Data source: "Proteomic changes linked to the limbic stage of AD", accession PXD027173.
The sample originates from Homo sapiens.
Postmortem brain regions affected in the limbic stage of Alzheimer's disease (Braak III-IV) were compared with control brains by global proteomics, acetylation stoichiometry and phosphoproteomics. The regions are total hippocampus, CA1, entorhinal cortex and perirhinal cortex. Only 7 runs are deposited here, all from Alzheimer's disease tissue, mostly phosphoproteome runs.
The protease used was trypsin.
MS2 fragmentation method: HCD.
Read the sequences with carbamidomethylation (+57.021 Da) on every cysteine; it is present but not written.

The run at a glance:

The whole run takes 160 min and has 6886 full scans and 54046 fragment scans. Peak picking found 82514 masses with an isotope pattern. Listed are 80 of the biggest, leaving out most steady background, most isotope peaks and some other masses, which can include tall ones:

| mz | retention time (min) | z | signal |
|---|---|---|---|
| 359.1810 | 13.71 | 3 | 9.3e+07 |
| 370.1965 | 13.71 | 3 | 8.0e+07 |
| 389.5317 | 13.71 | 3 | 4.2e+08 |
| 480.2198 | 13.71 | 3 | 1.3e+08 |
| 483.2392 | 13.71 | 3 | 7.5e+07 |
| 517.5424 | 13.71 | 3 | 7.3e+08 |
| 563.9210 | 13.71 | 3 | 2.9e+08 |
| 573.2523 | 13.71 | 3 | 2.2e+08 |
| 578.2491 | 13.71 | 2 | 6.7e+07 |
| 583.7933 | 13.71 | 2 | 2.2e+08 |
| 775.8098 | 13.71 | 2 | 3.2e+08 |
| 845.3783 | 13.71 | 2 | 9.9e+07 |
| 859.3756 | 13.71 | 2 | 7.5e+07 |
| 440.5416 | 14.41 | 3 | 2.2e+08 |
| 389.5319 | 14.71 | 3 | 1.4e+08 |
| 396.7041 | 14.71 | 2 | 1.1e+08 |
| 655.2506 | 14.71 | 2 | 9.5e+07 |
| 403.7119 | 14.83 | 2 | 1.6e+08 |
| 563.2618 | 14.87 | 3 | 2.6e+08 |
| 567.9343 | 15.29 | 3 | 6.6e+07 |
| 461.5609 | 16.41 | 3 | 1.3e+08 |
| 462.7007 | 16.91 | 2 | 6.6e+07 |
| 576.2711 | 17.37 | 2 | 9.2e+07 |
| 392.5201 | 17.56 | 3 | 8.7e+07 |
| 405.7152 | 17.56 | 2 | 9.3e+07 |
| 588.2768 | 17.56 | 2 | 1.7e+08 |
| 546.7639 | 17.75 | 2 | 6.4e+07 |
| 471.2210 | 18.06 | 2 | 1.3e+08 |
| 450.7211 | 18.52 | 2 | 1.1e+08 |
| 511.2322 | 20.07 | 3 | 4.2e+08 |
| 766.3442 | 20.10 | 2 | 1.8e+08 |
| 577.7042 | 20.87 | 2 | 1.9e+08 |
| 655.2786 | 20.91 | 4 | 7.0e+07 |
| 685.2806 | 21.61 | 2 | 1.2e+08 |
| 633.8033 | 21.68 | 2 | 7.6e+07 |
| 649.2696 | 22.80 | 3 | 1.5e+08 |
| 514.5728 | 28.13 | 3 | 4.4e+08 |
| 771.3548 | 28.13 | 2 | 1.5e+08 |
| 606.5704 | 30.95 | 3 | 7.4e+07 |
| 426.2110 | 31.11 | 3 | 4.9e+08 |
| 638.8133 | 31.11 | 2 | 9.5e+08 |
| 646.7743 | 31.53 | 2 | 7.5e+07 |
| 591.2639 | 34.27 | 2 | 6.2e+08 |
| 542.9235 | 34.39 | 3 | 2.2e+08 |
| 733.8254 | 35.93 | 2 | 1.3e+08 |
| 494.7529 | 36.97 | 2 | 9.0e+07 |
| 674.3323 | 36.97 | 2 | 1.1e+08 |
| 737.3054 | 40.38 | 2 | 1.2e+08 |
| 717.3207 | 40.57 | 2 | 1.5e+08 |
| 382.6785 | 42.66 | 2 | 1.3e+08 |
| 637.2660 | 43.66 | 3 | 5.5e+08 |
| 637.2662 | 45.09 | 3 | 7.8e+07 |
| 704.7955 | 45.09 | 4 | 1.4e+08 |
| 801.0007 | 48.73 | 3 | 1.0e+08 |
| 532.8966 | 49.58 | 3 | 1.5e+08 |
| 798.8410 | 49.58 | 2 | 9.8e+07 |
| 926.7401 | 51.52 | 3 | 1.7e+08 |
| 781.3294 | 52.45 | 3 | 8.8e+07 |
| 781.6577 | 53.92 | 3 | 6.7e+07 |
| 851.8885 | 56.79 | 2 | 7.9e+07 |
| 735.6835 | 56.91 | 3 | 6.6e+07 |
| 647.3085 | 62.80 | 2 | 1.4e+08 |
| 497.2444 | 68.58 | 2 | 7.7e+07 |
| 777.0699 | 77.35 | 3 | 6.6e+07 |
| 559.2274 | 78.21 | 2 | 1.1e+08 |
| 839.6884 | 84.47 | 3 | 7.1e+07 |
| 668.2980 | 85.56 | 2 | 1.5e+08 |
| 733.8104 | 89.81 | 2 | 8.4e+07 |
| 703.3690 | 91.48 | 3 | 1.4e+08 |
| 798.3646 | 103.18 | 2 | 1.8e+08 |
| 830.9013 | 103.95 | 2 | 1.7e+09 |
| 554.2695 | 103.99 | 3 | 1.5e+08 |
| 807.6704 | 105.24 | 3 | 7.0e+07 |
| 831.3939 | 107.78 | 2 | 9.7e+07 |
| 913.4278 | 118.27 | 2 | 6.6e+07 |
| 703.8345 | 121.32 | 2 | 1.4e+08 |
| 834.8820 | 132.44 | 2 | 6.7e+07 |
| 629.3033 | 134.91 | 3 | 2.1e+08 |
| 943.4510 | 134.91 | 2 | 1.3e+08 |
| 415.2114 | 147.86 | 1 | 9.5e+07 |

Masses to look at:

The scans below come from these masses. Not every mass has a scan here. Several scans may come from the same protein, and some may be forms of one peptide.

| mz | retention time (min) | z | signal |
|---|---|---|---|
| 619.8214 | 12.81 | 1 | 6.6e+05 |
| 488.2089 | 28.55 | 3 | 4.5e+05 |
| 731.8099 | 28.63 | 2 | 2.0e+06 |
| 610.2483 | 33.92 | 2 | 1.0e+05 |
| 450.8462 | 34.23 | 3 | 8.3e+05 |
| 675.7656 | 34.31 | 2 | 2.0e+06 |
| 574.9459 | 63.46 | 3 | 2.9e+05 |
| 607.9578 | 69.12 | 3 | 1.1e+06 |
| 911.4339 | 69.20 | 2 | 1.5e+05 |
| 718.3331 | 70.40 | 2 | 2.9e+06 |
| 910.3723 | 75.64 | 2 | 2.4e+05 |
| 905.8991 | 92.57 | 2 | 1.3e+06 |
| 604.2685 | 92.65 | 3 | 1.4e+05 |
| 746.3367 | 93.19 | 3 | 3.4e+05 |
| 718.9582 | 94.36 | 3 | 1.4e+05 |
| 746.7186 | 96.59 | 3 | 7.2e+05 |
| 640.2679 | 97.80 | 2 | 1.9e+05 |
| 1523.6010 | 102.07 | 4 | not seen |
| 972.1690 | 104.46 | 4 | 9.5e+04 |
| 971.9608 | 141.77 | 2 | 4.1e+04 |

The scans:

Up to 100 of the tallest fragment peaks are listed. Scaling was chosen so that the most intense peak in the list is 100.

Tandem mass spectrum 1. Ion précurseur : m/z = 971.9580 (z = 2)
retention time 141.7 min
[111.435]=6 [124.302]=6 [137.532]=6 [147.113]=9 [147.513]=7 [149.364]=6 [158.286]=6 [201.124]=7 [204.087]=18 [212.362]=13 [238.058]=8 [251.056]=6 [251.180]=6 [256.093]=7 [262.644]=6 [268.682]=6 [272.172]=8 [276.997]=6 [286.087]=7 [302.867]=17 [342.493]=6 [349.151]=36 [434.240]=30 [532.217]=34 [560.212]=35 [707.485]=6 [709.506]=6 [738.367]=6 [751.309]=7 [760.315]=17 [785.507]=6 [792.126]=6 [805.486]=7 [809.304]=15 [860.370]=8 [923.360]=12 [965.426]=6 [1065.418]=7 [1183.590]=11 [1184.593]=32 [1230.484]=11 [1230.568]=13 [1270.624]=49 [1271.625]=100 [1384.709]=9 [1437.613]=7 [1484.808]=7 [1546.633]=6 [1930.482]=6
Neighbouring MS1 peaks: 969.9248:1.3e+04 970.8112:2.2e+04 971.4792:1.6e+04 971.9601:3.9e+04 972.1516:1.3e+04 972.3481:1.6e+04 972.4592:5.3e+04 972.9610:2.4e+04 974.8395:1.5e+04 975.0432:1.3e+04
Candidates, best first:
* (pyro)-QAS(ph)PLISPLLNDQACPR (0.90)
Source protein: FERM, ARHGEF and pleckstrin domain-containing protein 1 (FARP1, Q9Y4F1)
Peak labels:
y11: 1270.624
b4-H3PO4: 349.151
b5: 560.212
a5: 532.217
y10: 1183.590
y2: 272.172
y7: 860.370

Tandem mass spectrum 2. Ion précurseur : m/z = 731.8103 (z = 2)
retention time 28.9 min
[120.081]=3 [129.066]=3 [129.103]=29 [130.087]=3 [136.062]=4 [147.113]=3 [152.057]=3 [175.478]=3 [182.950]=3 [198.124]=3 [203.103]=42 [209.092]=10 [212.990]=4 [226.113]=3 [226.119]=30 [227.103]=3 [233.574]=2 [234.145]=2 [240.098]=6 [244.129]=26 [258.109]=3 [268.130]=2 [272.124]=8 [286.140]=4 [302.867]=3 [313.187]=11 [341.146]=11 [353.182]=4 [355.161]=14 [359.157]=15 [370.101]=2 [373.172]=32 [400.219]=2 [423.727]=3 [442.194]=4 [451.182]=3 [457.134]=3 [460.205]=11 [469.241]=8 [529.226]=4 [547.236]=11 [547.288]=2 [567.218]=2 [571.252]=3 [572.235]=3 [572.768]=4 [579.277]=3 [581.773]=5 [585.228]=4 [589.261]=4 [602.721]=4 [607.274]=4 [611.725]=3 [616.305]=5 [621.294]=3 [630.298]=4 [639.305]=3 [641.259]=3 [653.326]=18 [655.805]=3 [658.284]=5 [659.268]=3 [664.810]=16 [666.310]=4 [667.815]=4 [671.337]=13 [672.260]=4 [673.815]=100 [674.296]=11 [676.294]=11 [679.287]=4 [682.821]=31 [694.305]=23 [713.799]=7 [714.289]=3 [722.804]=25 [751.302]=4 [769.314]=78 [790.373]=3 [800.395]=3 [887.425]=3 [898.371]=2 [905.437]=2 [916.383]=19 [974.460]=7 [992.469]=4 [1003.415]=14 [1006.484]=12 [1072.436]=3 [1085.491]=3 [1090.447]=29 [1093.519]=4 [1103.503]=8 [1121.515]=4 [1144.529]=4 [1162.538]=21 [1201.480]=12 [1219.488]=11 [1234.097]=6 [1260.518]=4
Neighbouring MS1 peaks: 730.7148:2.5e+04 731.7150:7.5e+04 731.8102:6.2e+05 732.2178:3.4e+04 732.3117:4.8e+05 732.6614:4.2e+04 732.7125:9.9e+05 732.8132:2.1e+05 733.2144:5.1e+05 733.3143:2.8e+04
Candidates, best first:
* DKESSFPSKSS(ph)PS (0.99)
Source protein: Sodium-driven chloride bicarbonate exchanger (SLC4A10, Q6U841)
Peak labels:
y7: 769.314
y2: 203.103
b3: 373.172
parent-H3PO4^2+: 682.821
b2-H2O: 226.119
y10: 1090.447
b2: 244.129
parent-H2O^2+: 722.804
b6: 694.305
b11-H3PO4: 1162.538
y8: 916.383
y4-H3PO4: 359.157
b3-H2O: 355.161
y9: 1003.415
y7-H3PO4: 671.337
y11-H2O: 1201.480
b9: 1006.484
b5: 547.236
y12^2+: 674.296
b4: 460.205
b6-H2O: 676.294
internal-PSK: 313.187
y11: 1219.488
y3-H3PO4: 272.124
b11-H3PO4^2+: 581.773
b4-H2O: 442.194
b11: 1260.518
y7-H2O: 751.302
y6: 672.260
a6: 666.310
b12^2+: 679.287
b10: 1093.519
y10-H3PO4: 992.469
b12-H3PO4^2+: 630.298
y5: 585.228
b5-H2O: 529.226
y11-H3PO4: 1121.515
y4: 457.134
immonium F: 120.081
y10-H2O: 1072.436
b2-NH3: 227.103
internal-ESSF: 451.182
y9-H3PO4: 905.437
internal-PSKS: 400.219
y3: 370.101
y5-H2O: 567.218
y8-H2O: 898.371

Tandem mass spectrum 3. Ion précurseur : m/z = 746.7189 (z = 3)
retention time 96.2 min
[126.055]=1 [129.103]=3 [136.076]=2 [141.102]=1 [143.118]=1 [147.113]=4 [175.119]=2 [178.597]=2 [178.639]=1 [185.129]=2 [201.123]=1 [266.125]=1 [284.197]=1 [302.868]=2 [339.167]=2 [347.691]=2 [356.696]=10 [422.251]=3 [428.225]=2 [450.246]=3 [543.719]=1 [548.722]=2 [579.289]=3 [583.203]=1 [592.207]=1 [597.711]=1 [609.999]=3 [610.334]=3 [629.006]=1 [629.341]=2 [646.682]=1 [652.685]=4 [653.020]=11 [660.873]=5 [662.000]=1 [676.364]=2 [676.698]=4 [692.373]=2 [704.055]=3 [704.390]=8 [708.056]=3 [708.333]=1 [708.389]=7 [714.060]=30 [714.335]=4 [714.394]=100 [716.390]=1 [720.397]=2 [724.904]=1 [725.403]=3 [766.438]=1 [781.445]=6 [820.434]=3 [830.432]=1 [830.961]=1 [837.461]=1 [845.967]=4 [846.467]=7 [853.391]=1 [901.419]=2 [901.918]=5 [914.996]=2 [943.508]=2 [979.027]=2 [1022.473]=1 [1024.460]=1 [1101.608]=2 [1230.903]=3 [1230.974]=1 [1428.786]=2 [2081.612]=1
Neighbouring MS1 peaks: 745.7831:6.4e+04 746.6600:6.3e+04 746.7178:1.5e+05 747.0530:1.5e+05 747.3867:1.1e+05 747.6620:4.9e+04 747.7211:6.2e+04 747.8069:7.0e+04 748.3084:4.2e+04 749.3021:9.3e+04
Candidates, best first:
* LAAGHELQPLAIVDQRPS(ph)SR (0.50)
* LAAGHELQPLAIVDQRPSS(ph)R (0.45)
Source protein: Gap junction alpha-1 protein (GJA1, P17302)
Peak labels for the leading candidate:
parent-H3PO4^3+: 714.060
y6-H3PO4^2+: 356.696
y15-H3PO4^2+ iso1: 846.467
y14-H3PO4^2+: 781.445
y12-H3PO4^2+: 660.873
y15-H3PO4^2+: 845.967
b6: 579.289
b8: 820.434
b5: 450.246
a5: 422.251
y1: 175.119
b2: 185.129
b11: 1101.608
b7: 692.373
b14: 1428.786
y4-H3PO4: 428.225
internal-AIV: 284.197
internal-AGH: 266.125
y14^2+: 830.432
y8: 1024.460
y13-H3PO4^2+: 724.904

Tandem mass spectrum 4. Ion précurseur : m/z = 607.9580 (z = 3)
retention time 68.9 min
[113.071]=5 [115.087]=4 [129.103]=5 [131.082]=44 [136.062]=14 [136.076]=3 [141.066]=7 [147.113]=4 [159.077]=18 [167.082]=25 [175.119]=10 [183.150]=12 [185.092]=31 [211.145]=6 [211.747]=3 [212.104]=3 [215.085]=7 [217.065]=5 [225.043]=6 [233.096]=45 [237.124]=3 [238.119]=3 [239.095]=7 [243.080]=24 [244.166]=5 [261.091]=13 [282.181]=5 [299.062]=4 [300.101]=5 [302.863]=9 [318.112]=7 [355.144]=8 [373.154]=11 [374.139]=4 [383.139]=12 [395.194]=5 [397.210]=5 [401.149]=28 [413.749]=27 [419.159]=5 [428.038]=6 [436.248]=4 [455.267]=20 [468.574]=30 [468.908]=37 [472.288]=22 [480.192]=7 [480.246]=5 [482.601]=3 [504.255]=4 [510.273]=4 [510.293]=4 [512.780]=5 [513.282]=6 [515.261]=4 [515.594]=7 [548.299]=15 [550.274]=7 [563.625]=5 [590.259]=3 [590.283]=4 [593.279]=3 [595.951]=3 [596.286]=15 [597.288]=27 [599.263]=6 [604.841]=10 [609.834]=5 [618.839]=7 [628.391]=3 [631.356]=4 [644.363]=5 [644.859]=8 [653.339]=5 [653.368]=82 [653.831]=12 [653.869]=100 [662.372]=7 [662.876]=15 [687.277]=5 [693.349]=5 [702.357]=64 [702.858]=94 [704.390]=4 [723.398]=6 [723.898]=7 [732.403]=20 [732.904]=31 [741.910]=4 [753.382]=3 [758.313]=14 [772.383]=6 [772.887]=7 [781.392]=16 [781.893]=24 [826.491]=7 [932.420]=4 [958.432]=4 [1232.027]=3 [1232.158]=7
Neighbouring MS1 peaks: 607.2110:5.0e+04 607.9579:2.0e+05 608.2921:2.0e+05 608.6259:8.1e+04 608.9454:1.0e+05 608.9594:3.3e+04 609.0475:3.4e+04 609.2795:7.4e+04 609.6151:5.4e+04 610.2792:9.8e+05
Candidates, best first:
* EMGTPLADT(ph)PTRPVTR (0.99)
Source protein: Dihydropyrimidinase-related protein 5 (DPYSL5, Q9BPU6)
Peak labels:
y12-H3PO4^2+ iso1: 653.869
y12^2+ iso1: 702.858
y12-H3PO4^2+: 653.368
y12^2+: 702.357
a2: 233.096
y14-H3PO4^2+ iso1: 732.904
b4-H2O: 401.149
y10^2+: 597.288
y7^2+: 413.749
y14^2+ iso1: 781.893
b2-H2O: 243.080
y4: 472.288
y14-H3PO4^2+: 732.403
y14^2+: 781.392
y10-H3PO4^2+: 548.299
b2: 261.091
y11^2+: 653.831
y11-H3PO4^2+: 604.841
y1: 175.119
y7: 826.491
y14-H2O^2+ iso1: 772.887
b3: 318.112
y9-H3PO4^2+ iso1: 513.282
y14-H2O^2+: 772.383
y9-H3PO4^2+: 512.780
b3-H2O: 300.101
b4: 419.159
y12-H2O^2+: 693.349
internal-PLAD: 397.210
internal-PLA: 282.181
y8^2+: 504.255
y5: 628.391

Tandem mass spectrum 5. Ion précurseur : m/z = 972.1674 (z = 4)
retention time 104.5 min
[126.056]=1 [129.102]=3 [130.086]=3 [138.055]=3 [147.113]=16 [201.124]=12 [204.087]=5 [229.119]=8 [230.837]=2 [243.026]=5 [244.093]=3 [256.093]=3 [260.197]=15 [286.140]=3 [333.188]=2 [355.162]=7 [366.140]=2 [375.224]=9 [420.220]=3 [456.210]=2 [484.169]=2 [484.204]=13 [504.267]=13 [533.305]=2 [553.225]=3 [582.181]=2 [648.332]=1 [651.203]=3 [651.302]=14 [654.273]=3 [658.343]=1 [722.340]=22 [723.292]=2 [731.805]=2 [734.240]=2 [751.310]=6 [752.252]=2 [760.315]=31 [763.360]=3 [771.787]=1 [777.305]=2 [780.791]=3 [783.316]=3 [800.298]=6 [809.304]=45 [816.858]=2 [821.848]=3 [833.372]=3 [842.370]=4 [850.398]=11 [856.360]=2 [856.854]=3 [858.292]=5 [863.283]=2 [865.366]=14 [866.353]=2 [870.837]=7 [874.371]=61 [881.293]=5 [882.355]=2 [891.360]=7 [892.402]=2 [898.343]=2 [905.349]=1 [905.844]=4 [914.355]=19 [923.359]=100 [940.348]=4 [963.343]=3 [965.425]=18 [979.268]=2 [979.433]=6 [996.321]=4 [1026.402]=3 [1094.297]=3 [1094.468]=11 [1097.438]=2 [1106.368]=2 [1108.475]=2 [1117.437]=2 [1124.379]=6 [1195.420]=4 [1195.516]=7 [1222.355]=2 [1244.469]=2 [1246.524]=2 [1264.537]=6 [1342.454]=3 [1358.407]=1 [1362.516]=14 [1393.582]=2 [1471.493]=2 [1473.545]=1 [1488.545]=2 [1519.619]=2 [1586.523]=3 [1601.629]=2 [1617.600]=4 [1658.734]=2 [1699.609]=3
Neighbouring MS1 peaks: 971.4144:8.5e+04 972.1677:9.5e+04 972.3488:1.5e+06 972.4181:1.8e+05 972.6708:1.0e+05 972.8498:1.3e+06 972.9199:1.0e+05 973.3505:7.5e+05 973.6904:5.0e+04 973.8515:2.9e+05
Candidates, best first:
* SSSPAPEFLASS(ph)PPDNKSPDEATAADQESEDDLSASR (0.30)
* SSS(ph)PAPEFLASSPPDNKSPDEATAADQESEDDLSASR (0.20)
* SSSPAPEFLASSPPDNKS(ph)PDEATAADQESEDDLSASR (0.20)
* SSSPAPEFLAS(ph)SPPDNKSPDEATAADQESEDDLSASR (0.05)
Source protein: FERM, ARHGEF and pleckstrin domain-containing protein 1 (FARP1, Q9Y4F1), if the peptide is right
Peak labels for the leading candidate:
y9: 979.433
y4: 420.220
b3-H2O: 244.093
y16^2+: 833.372
y7: 763.360
y8: 892.402
y10: 1108.475
y5: 533.305
y3: 333.188
y6: 648.332

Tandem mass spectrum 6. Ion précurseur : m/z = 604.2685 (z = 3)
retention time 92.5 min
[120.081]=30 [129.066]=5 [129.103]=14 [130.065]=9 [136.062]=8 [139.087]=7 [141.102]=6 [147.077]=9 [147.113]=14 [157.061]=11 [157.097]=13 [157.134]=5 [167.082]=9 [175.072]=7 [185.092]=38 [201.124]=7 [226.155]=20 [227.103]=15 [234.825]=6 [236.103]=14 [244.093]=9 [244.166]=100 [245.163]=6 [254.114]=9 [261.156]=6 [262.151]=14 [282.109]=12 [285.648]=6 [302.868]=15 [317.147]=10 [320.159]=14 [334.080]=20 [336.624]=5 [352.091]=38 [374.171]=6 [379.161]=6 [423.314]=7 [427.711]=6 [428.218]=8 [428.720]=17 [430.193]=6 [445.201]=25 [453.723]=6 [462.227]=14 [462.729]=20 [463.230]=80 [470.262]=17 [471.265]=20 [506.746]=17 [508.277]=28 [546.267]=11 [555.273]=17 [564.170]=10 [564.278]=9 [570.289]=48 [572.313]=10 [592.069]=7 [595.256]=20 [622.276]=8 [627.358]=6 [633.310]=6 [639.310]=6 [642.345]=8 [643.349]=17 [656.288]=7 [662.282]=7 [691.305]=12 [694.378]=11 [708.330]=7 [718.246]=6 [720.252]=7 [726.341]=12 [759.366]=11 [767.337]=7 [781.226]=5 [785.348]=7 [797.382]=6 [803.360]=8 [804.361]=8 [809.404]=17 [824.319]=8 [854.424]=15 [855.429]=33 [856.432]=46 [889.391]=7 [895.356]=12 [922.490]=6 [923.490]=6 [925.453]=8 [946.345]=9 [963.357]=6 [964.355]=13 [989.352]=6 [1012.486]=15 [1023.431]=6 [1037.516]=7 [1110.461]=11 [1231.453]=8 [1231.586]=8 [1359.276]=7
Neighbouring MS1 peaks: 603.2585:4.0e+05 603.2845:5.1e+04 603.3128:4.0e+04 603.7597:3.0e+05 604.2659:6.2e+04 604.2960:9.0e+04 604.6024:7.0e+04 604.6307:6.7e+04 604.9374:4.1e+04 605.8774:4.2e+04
Candidates, best first:
* SSSPAPEFLASS(ph)PPDNK (0.95)
Source protein: FERM, ARHGEF and pleckstrin domain-containing protein 1 (FARP1, Q9Y4F1)
Peak labels:
y5: 570.289
immonium F: 120.081
y6-H3PO4^2+: 320.159
y1-H2O: 129.103
y1: 147.113
y12^2+: 691.305
y8: 895.356
y7-H3PO4: 726.341
b2-H2O: 157.061
b3-H2O: 244.093
a2: 147.077
b8 iso1: 804.361
b8: 803.360
y7: 824.319
b7: 656.288
b2: 175.072
b8-H2O: 785.348
y6-H3PO4: 639.310
y8-H3PO4: 797.382
y5^2+: 285.648
b5: 430.193
y2: 261.156

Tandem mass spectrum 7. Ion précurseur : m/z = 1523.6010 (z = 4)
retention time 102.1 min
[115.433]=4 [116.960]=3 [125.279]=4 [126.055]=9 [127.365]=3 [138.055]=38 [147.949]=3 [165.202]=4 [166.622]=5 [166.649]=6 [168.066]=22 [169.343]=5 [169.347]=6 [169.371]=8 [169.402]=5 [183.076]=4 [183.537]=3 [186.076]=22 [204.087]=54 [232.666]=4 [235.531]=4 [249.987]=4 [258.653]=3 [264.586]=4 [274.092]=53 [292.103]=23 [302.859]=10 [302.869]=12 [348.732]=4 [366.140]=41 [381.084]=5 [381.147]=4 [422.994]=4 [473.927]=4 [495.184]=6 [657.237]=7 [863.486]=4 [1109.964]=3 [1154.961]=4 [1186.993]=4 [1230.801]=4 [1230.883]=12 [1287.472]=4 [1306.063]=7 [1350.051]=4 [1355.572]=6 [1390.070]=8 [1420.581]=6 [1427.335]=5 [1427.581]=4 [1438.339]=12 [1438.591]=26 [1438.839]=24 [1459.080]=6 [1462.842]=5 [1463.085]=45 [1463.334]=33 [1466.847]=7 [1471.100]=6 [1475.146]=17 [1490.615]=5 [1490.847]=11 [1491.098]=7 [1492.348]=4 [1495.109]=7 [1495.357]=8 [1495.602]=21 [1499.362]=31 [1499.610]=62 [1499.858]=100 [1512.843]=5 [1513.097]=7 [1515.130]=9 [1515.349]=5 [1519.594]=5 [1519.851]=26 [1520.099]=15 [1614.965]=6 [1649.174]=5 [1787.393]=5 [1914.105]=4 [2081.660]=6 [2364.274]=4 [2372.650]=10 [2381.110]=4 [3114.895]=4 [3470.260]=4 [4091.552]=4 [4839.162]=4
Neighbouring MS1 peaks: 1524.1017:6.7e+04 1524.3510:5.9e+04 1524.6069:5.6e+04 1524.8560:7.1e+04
Candidates, best first: not identified

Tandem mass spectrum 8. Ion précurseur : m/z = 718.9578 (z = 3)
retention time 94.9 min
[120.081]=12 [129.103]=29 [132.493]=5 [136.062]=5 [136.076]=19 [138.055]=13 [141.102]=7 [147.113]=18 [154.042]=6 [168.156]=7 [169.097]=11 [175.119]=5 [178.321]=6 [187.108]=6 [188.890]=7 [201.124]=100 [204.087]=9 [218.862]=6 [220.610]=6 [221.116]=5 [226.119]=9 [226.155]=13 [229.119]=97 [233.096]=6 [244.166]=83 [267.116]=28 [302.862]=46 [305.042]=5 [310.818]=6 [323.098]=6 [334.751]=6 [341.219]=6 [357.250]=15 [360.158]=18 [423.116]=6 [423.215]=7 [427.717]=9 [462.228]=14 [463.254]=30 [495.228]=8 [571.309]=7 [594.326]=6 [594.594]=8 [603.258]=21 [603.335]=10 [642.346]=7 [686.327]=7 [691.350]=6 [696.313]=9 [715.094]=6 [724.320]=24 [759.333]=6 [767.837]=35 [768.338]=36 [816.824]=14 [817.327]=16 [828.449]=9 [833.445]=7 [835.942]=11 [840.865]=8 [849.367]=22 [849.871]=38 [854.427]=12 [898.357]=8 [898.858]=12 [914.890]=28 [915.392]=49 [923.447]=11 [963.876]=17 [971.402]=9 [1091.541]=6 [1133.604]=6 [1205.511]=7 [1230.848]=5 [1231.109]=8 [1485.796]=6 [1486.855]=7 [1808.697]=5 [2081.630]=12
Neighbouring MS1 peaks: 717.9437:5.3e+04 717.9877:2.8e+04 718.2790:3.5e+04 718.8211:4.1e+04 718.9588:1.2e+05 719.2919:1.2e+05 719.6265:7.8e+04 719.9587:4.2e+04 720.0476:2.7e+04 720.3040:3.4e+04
Candidates, best first:
* VEMYSGS(ph)DDDDDFNKLPK (0.85)
Source protein: Eukaryotic translation initiation factor 5B (EIF5B, O60841)
Peak labels:
a2: 201.124
b2: 229.119
y2: 244.166
y16-H3PO4^2+ iso1: 915.392
y15-H3PO4^2+ iso1: 849.871
y14-H3PO4^2+ iso1: 768.338
y14-H3PO4^2+: 767.837
y1-H2O: 129.103
y16-H3PO4^2+: 914.890
y13-H3PO4^2+: 724.320
y15-H3PO4^2+: 849.367
immonium Y: 136.076
y1: 147.113
b3: 360.158
y16^2+: 963.876
y14^2+ iso1: 817.327
y3: 357.250
y14^2+: 816.824
y2-H2O: 226.155
y15^2+ iso1: 898.858
immonium F: 120.081
y15^2+: 898.357
y9: 1091.541

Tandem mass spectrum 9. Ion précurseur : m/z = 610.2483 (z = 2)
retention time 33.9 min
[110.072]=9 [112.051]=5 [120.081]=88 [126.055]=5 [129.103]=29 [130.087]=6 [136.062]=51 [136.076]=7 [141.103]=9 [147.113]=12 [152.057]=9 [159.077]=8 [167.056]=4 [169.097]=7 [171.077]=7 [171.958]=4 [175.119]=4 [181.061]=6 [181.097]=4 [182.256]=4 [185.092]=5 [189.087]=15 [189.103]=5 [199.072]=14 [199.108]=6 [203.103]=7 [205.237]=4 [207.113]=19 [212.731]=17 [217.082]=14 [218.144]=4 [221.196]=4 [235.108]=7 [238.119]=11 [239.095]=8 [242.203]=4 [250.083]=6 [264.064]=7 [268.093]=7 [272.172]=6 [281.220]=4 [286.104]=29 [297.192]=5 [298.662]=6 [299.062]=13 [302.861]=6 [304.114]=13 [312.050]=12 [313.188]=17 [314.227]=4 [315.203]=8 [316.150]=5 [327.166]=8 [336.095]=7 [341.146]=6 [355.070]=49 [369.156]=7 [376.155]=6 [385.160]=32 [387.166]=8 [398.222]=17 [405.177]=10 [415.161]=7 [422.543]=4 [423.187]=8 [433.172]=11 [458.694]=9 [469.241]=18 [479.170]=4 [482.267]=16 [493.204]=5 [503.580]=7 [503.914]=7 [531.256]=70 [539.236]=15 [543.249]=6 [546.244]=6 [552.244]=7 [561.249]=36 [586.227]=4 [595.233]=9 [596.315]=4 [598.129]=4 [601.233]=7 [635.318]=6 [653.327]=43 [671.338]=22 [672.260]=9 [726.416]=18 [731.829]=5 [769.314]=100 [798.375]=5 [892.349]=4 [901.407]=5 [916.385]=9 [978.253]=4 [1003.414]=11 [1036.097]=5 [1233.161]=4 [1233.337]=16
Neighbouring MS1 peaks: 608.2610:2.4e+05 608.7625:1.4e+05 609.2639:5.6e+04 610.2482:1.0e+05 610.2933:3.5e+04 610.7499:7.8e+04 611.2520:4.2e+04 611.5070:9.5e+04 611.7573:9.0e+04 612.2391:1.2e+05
Relative to scan 2, this peptide measures about 243.12 Da lighter. Recurring here: scan 2's y2, y6, y7, y8 and y9. Moved by the same mass: scan 2's b4 to 217.082 (b2 here), b5 to 304.114 (b3 here).
Candidates, best first:
* ESSFPSKSS(ph)PS (0.65)
* ESSFPSKSSPS(ph) (0.20)
* ESSFPSKS(ph)SPS (0.10)
Source protein: Sodium-driven chloride bicarbonate exchanger (SLC4A10, Q6U841)
Peak labels for the leading candidate:
y7: 769.314
immonium F: 120.081
y7^2+: 385.160
b3-H2O: 286.104
y7-H3PO4: 671.338
internal-PSK: 313.188
a2: 189.087
b2: 217.082
b2-H2O: 199.072
b3: 304.114
y9: 1003.414
b4-H2O: 433.172
y8: 916.385
y6: 672.260
y8^2+: 458.694
y2: 203.103
y7-H2O^2+: 376.155
y2-H2O: 185.092
y9-H2O^2+: 493.204

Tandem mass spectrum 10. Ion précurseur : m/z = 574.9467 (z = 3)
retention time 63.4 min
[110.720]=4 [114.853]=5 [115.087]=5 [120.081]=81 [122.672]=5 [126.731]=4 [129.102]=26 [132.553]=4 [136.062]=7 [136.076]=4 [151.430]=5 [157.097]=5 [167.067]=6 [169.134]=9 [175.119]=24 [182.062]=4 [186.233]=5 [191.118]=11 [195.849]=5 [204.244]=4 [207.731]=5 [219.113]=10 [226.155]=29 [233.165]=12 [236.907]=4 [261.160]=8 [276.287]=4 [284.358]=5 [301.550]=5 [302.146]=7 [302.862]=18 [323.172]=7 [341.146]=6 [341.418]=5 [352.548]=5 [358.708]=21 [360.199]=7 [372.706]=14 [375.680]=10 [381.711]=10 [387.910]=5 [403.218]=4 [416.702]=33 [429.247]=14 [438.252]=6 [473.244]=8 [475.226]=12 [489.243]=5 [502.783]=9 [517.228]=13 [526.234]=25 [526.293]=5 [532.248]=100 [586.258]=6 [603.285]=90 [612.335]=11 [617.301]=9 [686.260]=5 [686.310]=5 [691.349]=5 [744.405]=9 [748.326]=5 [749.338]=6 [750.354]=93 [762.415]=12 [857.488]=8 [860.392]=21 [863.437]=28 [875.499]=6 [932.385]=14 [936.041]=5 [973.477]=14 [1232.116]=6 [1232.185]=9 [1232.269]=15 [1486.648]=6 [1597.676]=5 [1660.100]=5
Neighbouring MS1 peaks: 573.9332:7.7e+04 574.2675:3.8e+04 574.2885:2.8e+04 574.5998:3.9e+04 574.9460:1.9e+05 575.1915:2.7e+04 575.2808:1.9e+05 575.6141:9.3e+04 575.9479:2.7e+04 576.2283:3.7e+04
Candidates, best first: not identified

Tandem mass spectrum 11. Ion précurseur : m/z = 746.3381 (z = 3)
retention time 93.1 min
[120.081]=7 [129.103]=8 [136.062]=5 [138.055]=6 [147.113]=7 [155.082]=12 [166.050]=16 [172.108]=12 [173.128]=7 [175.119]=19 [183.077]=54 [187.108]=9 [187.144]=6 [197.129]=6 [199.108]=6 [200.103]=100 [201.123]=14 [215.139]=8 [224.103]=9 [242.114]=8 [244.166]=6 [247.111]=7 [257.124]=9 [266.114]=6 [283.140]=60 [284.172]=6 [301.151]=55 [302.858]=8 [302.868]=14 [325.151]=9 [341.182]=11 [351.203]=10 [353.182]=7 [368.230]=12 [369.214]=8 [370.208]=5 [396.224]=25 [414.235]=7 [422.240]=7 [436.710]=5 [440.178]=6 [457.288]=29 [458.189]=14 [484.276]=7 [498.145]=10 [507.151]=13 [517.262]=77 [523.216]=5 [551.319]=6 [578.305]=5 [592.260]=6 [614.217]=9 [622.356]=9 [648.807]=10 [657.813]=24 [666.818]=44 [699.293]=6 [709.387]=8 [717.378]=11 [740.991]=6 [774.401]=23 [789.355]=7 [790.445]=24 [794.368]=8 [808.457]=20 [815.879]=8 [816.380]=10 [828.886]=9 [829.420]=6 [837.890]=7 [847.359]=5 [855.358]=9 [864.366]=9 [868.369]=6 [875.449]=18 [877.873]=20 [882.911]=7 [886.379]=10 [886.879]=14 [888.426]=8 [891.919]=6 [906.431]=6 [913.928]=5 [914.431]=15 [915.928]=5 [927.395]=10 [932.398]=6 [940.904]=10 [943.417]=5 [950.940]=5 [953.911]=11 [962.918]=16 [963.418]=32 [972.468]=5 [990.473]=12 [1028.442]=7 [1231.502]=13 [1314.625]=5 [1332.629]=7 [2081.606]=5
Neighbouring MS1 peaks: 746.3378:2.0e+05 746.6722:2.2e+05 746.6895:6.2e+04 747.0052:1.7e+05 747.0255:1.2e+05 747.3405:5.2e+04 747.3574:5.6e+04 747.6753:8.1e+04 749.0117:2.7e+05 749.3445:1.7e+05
Candidates, best first: not identified

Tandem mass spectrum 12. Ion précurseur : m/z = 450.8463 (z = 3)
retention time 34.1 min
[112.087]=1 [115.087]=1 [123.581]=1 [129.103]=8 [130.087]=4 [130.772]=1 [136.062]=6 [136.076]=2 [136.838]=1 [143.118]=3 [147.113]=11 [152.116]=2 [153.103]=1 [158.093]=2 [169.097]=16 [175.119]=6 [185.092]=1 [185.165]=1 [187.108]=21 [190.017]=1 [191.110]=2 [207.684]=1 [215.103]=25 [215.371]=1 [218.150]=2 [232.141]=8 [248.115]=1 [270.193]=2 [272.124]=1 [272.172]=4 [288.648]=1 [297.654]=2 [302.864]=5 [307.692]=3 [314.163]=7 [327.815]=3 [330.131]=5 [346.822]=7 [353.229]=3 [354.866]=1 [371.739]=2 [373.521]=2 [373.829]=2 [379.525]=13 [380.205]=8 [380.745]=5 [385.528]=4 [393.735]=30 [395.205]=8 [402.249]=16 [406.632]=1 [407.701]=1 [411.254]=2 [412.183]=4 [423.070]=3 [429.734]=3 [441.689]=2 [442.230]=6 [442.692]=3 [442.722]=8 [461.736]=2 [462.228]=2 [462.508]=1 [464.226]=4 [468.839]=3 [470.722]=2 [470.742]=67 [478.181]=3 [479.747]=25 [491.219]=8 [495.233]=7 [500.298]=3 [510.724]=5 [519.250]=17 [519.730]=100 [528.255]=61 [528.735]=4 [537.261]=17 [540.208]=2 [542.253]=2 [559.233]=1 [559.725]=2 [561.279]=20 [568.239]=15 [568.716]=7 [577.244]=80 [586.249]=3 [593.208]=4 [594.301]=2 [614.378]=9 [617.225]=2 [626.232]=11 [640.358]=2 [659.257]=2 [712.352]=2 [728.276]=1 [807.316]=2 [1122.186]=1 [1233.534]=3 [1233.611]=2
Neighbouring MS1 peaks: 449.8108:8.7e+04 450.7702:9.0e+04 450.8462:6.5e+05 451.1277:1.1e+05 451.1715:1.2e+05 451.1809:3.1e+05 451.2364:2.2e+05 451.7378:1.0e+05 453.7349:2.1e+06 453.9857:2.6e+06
Candidates, best first:
* VDGPRS(ph)PS(ph)YGR (0.99)
Source protein: Serine/arginine-rich splicing factor 1 (SRSF1, Q07955)
Peak labels:
y9-H3PO4^2+: 519.730
y10-H3PO4^2+: 577.244
b2: 215.103
a2: 187.108
y5-H3PO4: 561.279
y10^2+: 626.232
y8-H3PO4^2+: 491.219
y2: 232.141
y3: 395.205
y9^2+: 568.716
y1: 175.119
y5^2+: 330.131
y4-H3PO4: 464.226
internal-GPRS(ph): 478.181
y7-H3PO4^2+: 442.692
y8^2+: 540.208
y5: 659.257
immonium Y: 136.076
b6-H3PO4^2+: 297.654
y1-NH3: 158.093
y10-H2O^2+: 617.225
b6-H3PO4: 594.301
immonium R-NH3: 112.087
y6-H3PO4: 728.276
b3: 272.124

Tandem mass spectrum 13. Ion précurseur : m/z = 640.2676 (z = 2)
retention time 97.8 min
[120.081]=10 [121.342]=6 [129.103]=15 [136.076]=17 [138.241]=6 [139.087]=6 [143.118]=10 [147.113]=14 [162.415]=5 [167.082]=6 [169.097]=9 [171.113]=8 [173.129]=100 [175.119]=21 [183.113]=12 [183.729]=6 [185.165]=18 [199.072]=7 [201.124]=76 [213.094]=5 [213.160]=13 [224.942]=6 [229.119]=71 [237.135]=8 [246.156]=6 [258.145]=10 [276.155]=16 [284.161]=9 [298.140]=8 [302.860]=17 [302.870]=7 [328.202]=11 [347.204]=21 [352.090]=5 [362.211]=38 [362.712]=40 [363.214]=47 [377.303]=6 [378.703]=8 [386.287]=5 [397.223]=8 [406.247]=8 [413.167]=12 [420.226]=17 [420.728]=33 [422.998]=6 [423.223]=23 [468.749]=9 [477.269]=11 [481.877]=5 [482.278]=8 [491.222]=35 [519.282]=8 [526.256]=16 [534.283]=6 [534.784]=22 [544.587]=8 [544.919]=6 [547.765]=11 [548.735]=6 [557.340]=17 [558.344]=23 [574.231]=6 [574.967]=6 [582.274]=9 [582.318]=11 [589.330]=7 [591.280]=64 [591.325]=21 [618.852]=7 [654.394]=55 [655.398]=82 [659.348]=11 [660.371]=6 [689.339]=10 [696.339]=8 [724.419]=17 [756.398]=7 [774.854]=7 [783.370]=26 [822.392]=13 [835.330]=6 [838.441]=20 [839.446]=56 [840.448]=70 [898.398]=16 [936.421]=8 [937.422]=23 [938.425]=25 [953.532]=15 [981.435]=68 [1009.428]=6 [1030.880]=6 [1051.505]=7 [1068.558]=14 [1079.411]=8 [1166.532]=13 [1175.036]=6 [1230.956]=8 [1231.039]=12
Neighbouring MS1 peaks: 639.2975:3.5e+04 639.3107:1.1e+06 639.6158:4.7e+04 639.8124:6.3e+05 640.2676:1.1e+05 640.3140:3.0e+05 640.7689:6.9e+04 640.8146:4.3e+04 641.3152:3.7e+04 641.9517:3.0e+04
Candidates, best first:
* SLT(ph)DSCLFEK (0.99)
Source protein: A-kinase anchor protein 11 (AKAP11, Q9UKA4)
Peak labels:
a2: 173.129
b2: 201.124
y8-H3PO4: 981.435
parent-H3PO4^2+: 591.280
y8-H3PO4^2+: 491.222
y6: 783.370
y3: 423.223
y7: 898.398
y2: 276.155
y1-H2O: 129.103
y1: 147.113
b2-H2O: 183.113
y9-H3PO4^2+: 547.765
immonium F: 120.081
y2-H2O: 258.145
b3-H3PO4: 284.161
y5: 696.339
y4-NH3: 519.282
y8: 1079.411

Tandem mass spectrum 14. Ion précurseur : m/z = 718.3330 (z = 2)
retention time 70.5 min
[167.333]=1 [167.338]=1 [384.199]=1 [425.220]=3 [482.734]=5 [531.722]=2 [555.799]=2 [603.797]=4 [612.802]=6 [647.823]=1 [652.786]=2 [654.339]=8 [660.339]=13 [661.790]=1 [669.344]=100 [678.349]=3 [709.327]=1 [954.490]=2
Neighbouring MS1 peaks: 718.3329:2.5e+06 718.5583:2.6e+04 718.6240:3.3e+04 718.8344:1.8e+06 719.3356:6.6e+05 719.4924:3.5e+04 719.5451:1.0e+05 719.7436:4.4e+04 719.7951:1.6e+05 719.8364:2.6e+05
Candidates, best first:
* ASS(ph)RPRPDDLEI (0.55)
* AS(ph)SRPRPDDLEI (0.35)
Source protein: Gap junction alpha-1 protein (GJA1, P17302)
Peak labels for the leading candidate:
parent-H3PO4^2+: 669.344
b9-H3PO4^2+: 482.734
b11-H3PO4^2+: 603.797
b8-H3PO4^2+: 425.220
y8: 954.490
b11^2+: 652.786
b9^2+: 531.722
y9^2+: 555.799
parent-H2O^2+: 709.327
b4-H3PO4: 384.199

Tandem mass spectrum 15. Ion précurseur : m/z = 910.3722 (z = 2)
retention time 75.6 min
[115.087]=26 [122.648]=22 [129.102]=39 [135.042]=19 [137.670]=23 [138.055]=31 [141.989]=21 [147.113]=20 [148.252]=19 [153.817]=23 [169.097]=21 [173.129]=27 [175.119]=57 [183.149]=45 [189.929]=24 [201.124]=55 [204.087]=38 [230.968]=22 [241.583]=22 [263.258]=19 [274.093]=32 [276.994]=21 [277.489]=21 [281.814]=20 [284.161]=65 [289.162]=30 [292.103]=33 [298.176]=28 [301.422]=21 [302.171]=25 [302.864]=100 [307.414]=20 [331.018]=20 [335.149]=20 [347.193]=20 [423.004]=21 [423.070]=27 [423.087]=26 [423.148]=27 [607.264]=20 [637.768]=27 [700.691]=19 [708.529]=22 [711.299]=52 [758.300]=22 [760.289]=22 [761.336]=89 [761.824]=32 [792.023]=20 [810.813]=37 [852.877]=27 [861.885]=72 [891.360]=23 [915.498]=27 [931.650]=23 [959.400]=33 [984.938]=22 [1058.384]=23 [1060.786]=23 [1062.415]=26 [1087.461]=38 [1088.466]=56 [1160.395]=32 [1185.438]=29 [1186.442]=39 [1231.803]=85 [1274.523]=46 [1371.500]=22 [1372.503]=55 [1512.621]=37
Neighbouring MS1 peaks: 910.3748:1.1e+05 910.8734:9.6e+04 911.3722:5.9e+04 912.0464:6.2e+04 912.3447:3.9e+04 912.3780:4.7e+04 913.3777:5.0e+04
Candidates, best first:
* SLTFGEGAES(ph)PGGQSCR (0.99)
Source protein: FERM, ARHGEF and pleckstrin domain-containing protein 1 (FARP1, Q9Y4F1)
Peak labels:
y7: 761.336
b3-H2O: 284.161
y1: 175.119
b2: 201.124
y11 iso1: 1186.442
y11-H3PO4: 1087.461
y9-H3PO4: 959.400
y11: 1185.438
a2: 173.129
b3: 302.171
y13: 1371.500
y5: 607.264
y2: 335.149

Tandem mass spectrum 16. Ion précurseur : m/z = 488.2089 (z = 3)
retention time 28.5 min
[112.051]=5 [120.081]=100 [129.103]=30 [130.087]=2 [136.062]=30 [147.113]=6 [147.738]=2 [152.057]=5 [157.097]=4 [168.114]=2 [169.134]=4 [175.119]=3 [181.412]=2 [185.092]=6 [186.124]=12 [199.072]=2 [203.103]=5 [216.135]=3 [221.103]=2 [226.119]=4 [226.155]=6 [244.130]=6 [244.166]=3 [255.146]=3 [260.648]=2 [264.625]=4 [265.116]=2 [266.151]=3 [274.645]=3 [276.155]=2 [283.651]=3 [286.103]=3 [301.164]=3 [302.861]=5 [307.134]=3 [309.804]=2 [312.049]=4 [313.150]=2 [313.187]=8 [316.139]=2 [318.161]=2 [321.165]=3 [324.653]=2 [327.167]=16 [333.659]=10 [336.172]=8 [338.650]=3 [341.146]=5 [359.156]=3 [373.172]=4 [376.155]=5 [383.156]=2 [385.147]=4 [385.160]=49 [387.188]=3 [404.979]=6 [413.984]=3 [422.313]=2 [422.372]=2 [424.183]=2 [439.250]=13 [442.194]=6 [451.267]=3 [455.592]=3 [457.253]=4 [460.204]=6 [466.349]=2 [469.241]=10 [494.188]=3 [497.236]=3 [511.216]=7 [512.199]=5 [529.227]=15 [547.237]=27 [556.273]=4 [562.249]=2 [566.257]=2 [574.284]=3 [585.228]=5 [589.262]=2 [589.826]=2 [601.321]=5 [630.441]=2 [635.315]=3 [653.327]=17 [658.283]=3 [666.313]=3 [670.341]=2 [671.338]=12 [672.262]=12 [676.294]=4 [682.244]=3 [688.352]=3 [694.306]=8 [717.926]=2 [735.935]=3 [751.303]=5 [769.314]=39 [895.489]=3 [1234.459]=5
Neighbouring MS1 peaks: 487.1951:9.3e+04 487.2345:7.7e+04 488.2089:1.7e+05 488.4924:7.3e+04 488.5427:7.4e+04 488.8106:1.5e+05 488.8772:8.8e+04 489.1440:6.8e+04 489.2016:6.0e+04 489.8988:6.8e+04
Same neutral mass as scan 2, at another charge and at about the same time. The peaks in common include scan 2's b3, b4, b5, b6, y2, y5, y6 and y7.
Candidates, best first:
* DKESSFPSKSS(ph)PS (0.80)
* DKESSFPSKS(ph)SPS (0.15)
Source protein: Sodium-driven chloride bicarbonate exchanger (SLC4A10, Q6U841)
Peak labels for the leading candidate:
immonium F: 120.081
y7^2+: 385.160
y7: 769.314
b5: 547.237
b5-H2O: 529.227
y6: 672.262
y7-H3PO4: 671.338
b6: 694.306
y7-H3PO4^2+: 336.172
internal-PSK: 313.187
b4: 460.204
b4-H2O: 442.194
y2-H2O: 185.092
b2: 244.130
y7-H2O: 751.303
y7-H2O^2+: 376.155
y5: 585.228
y2: 203.103
b6-H2O: 676.294
b3: 373.172
b2-H2O: 226.119
y4-H3PO4: 359.156
y6-H3PO4: 574.284
a2: 216.135
a6: 666.313
b6-H2O^2+: 338.650
b5-H2O^2+: 265.116

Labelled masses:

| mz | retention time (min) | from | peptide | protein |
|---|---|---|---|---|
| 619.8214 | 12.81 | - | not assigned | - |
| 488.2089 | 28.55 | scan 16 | DKESSFPSKSS(ph)PS (site uncertain) | SLC4A10 |
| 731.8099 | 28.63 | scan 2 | DKESSFPSKSS(ph)PS | SLC4A10 |
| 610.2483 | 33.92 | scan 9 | ESSFPSKSS(ph)PS (site uncertain) | SLC4A10 |
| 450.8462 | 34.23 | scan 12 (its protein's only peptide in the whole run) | VDGPRS(ph)PS(ph)YGR | SRSF1 (rests on one peptide) |
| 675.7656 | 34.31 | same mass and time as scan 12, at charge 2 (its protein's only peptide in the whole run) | VDGPRS(ph)PS(ph)YGR | SRSF1 (rests on one peptide) |
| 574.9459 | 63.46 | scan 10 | not assigned | - |
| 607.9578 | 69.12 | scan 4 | EMGTPLADT(ph)PTRPVTR | DPYSL5 |
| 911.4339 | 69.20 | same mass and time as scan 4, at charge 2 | EMGTPLADT(ph)PTRPVTR | DPYSL5 |
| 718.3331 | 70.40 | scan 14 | ASS(ph)RPRPDDLEI (site uncertain) | GJA1 |
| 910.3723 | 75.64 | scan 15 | SLTFGEGAES(ph)PGGQSCR | FARP1 |
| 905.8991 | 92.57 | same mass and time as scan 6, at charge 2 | SSSPAPEFLASS(ph)PPDNK | FARP1 |
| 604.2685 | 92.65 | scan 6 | SSSPAPEFLASS(ph)PPDNK | FARP1 |
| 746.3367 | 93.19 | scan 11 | not assigned | - |
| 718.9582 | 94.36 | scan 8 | VEMYSGS(ph)DDDDDFNKLPK | EIF5B |
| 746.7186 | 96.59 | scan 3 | LAAGHELQPLAIVDQRPS(ph)SR (site uncertain) | GJA1 |
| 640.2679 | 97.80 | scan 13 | SLT(ph)DSCLFEK | AKAP11 |
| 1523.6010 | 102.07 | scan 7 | not assigned | - |
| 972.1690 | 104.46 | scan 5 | SSSPAPEFLASS(ph)PPDNKSPDEATAADQESEDDLSASR (only a guess) | FARP1, if the peptide is right |
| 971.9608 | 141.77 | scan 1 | (pyro)-QAS(ph)PLISPLLNDQACPR | FARP1 |

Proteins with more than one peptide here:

- Scans 1, 6 and 15: 3 peptides of FERM, ARHGEF and pleckstrin domain-containing protein 1 (FARP1, Q9Y4F1). These scans cover residues 394-410, 508-524 and 861-877 of its 1045 residues. Scan 5 may belong here too.
- Scans 2, 9 and 16: 2 peptides of Sodium-driven chloride bicarbonate exchanger (SLC4A10, Q6U841). These scans cover residues 1106-1118 of its 1118 residues.
- Scans 3 and 14: 2 peptides of Gap junction alpha-1 protein (GJA1, P17302). These scans cover residues 347-366 and 371-382 of its 382 residues.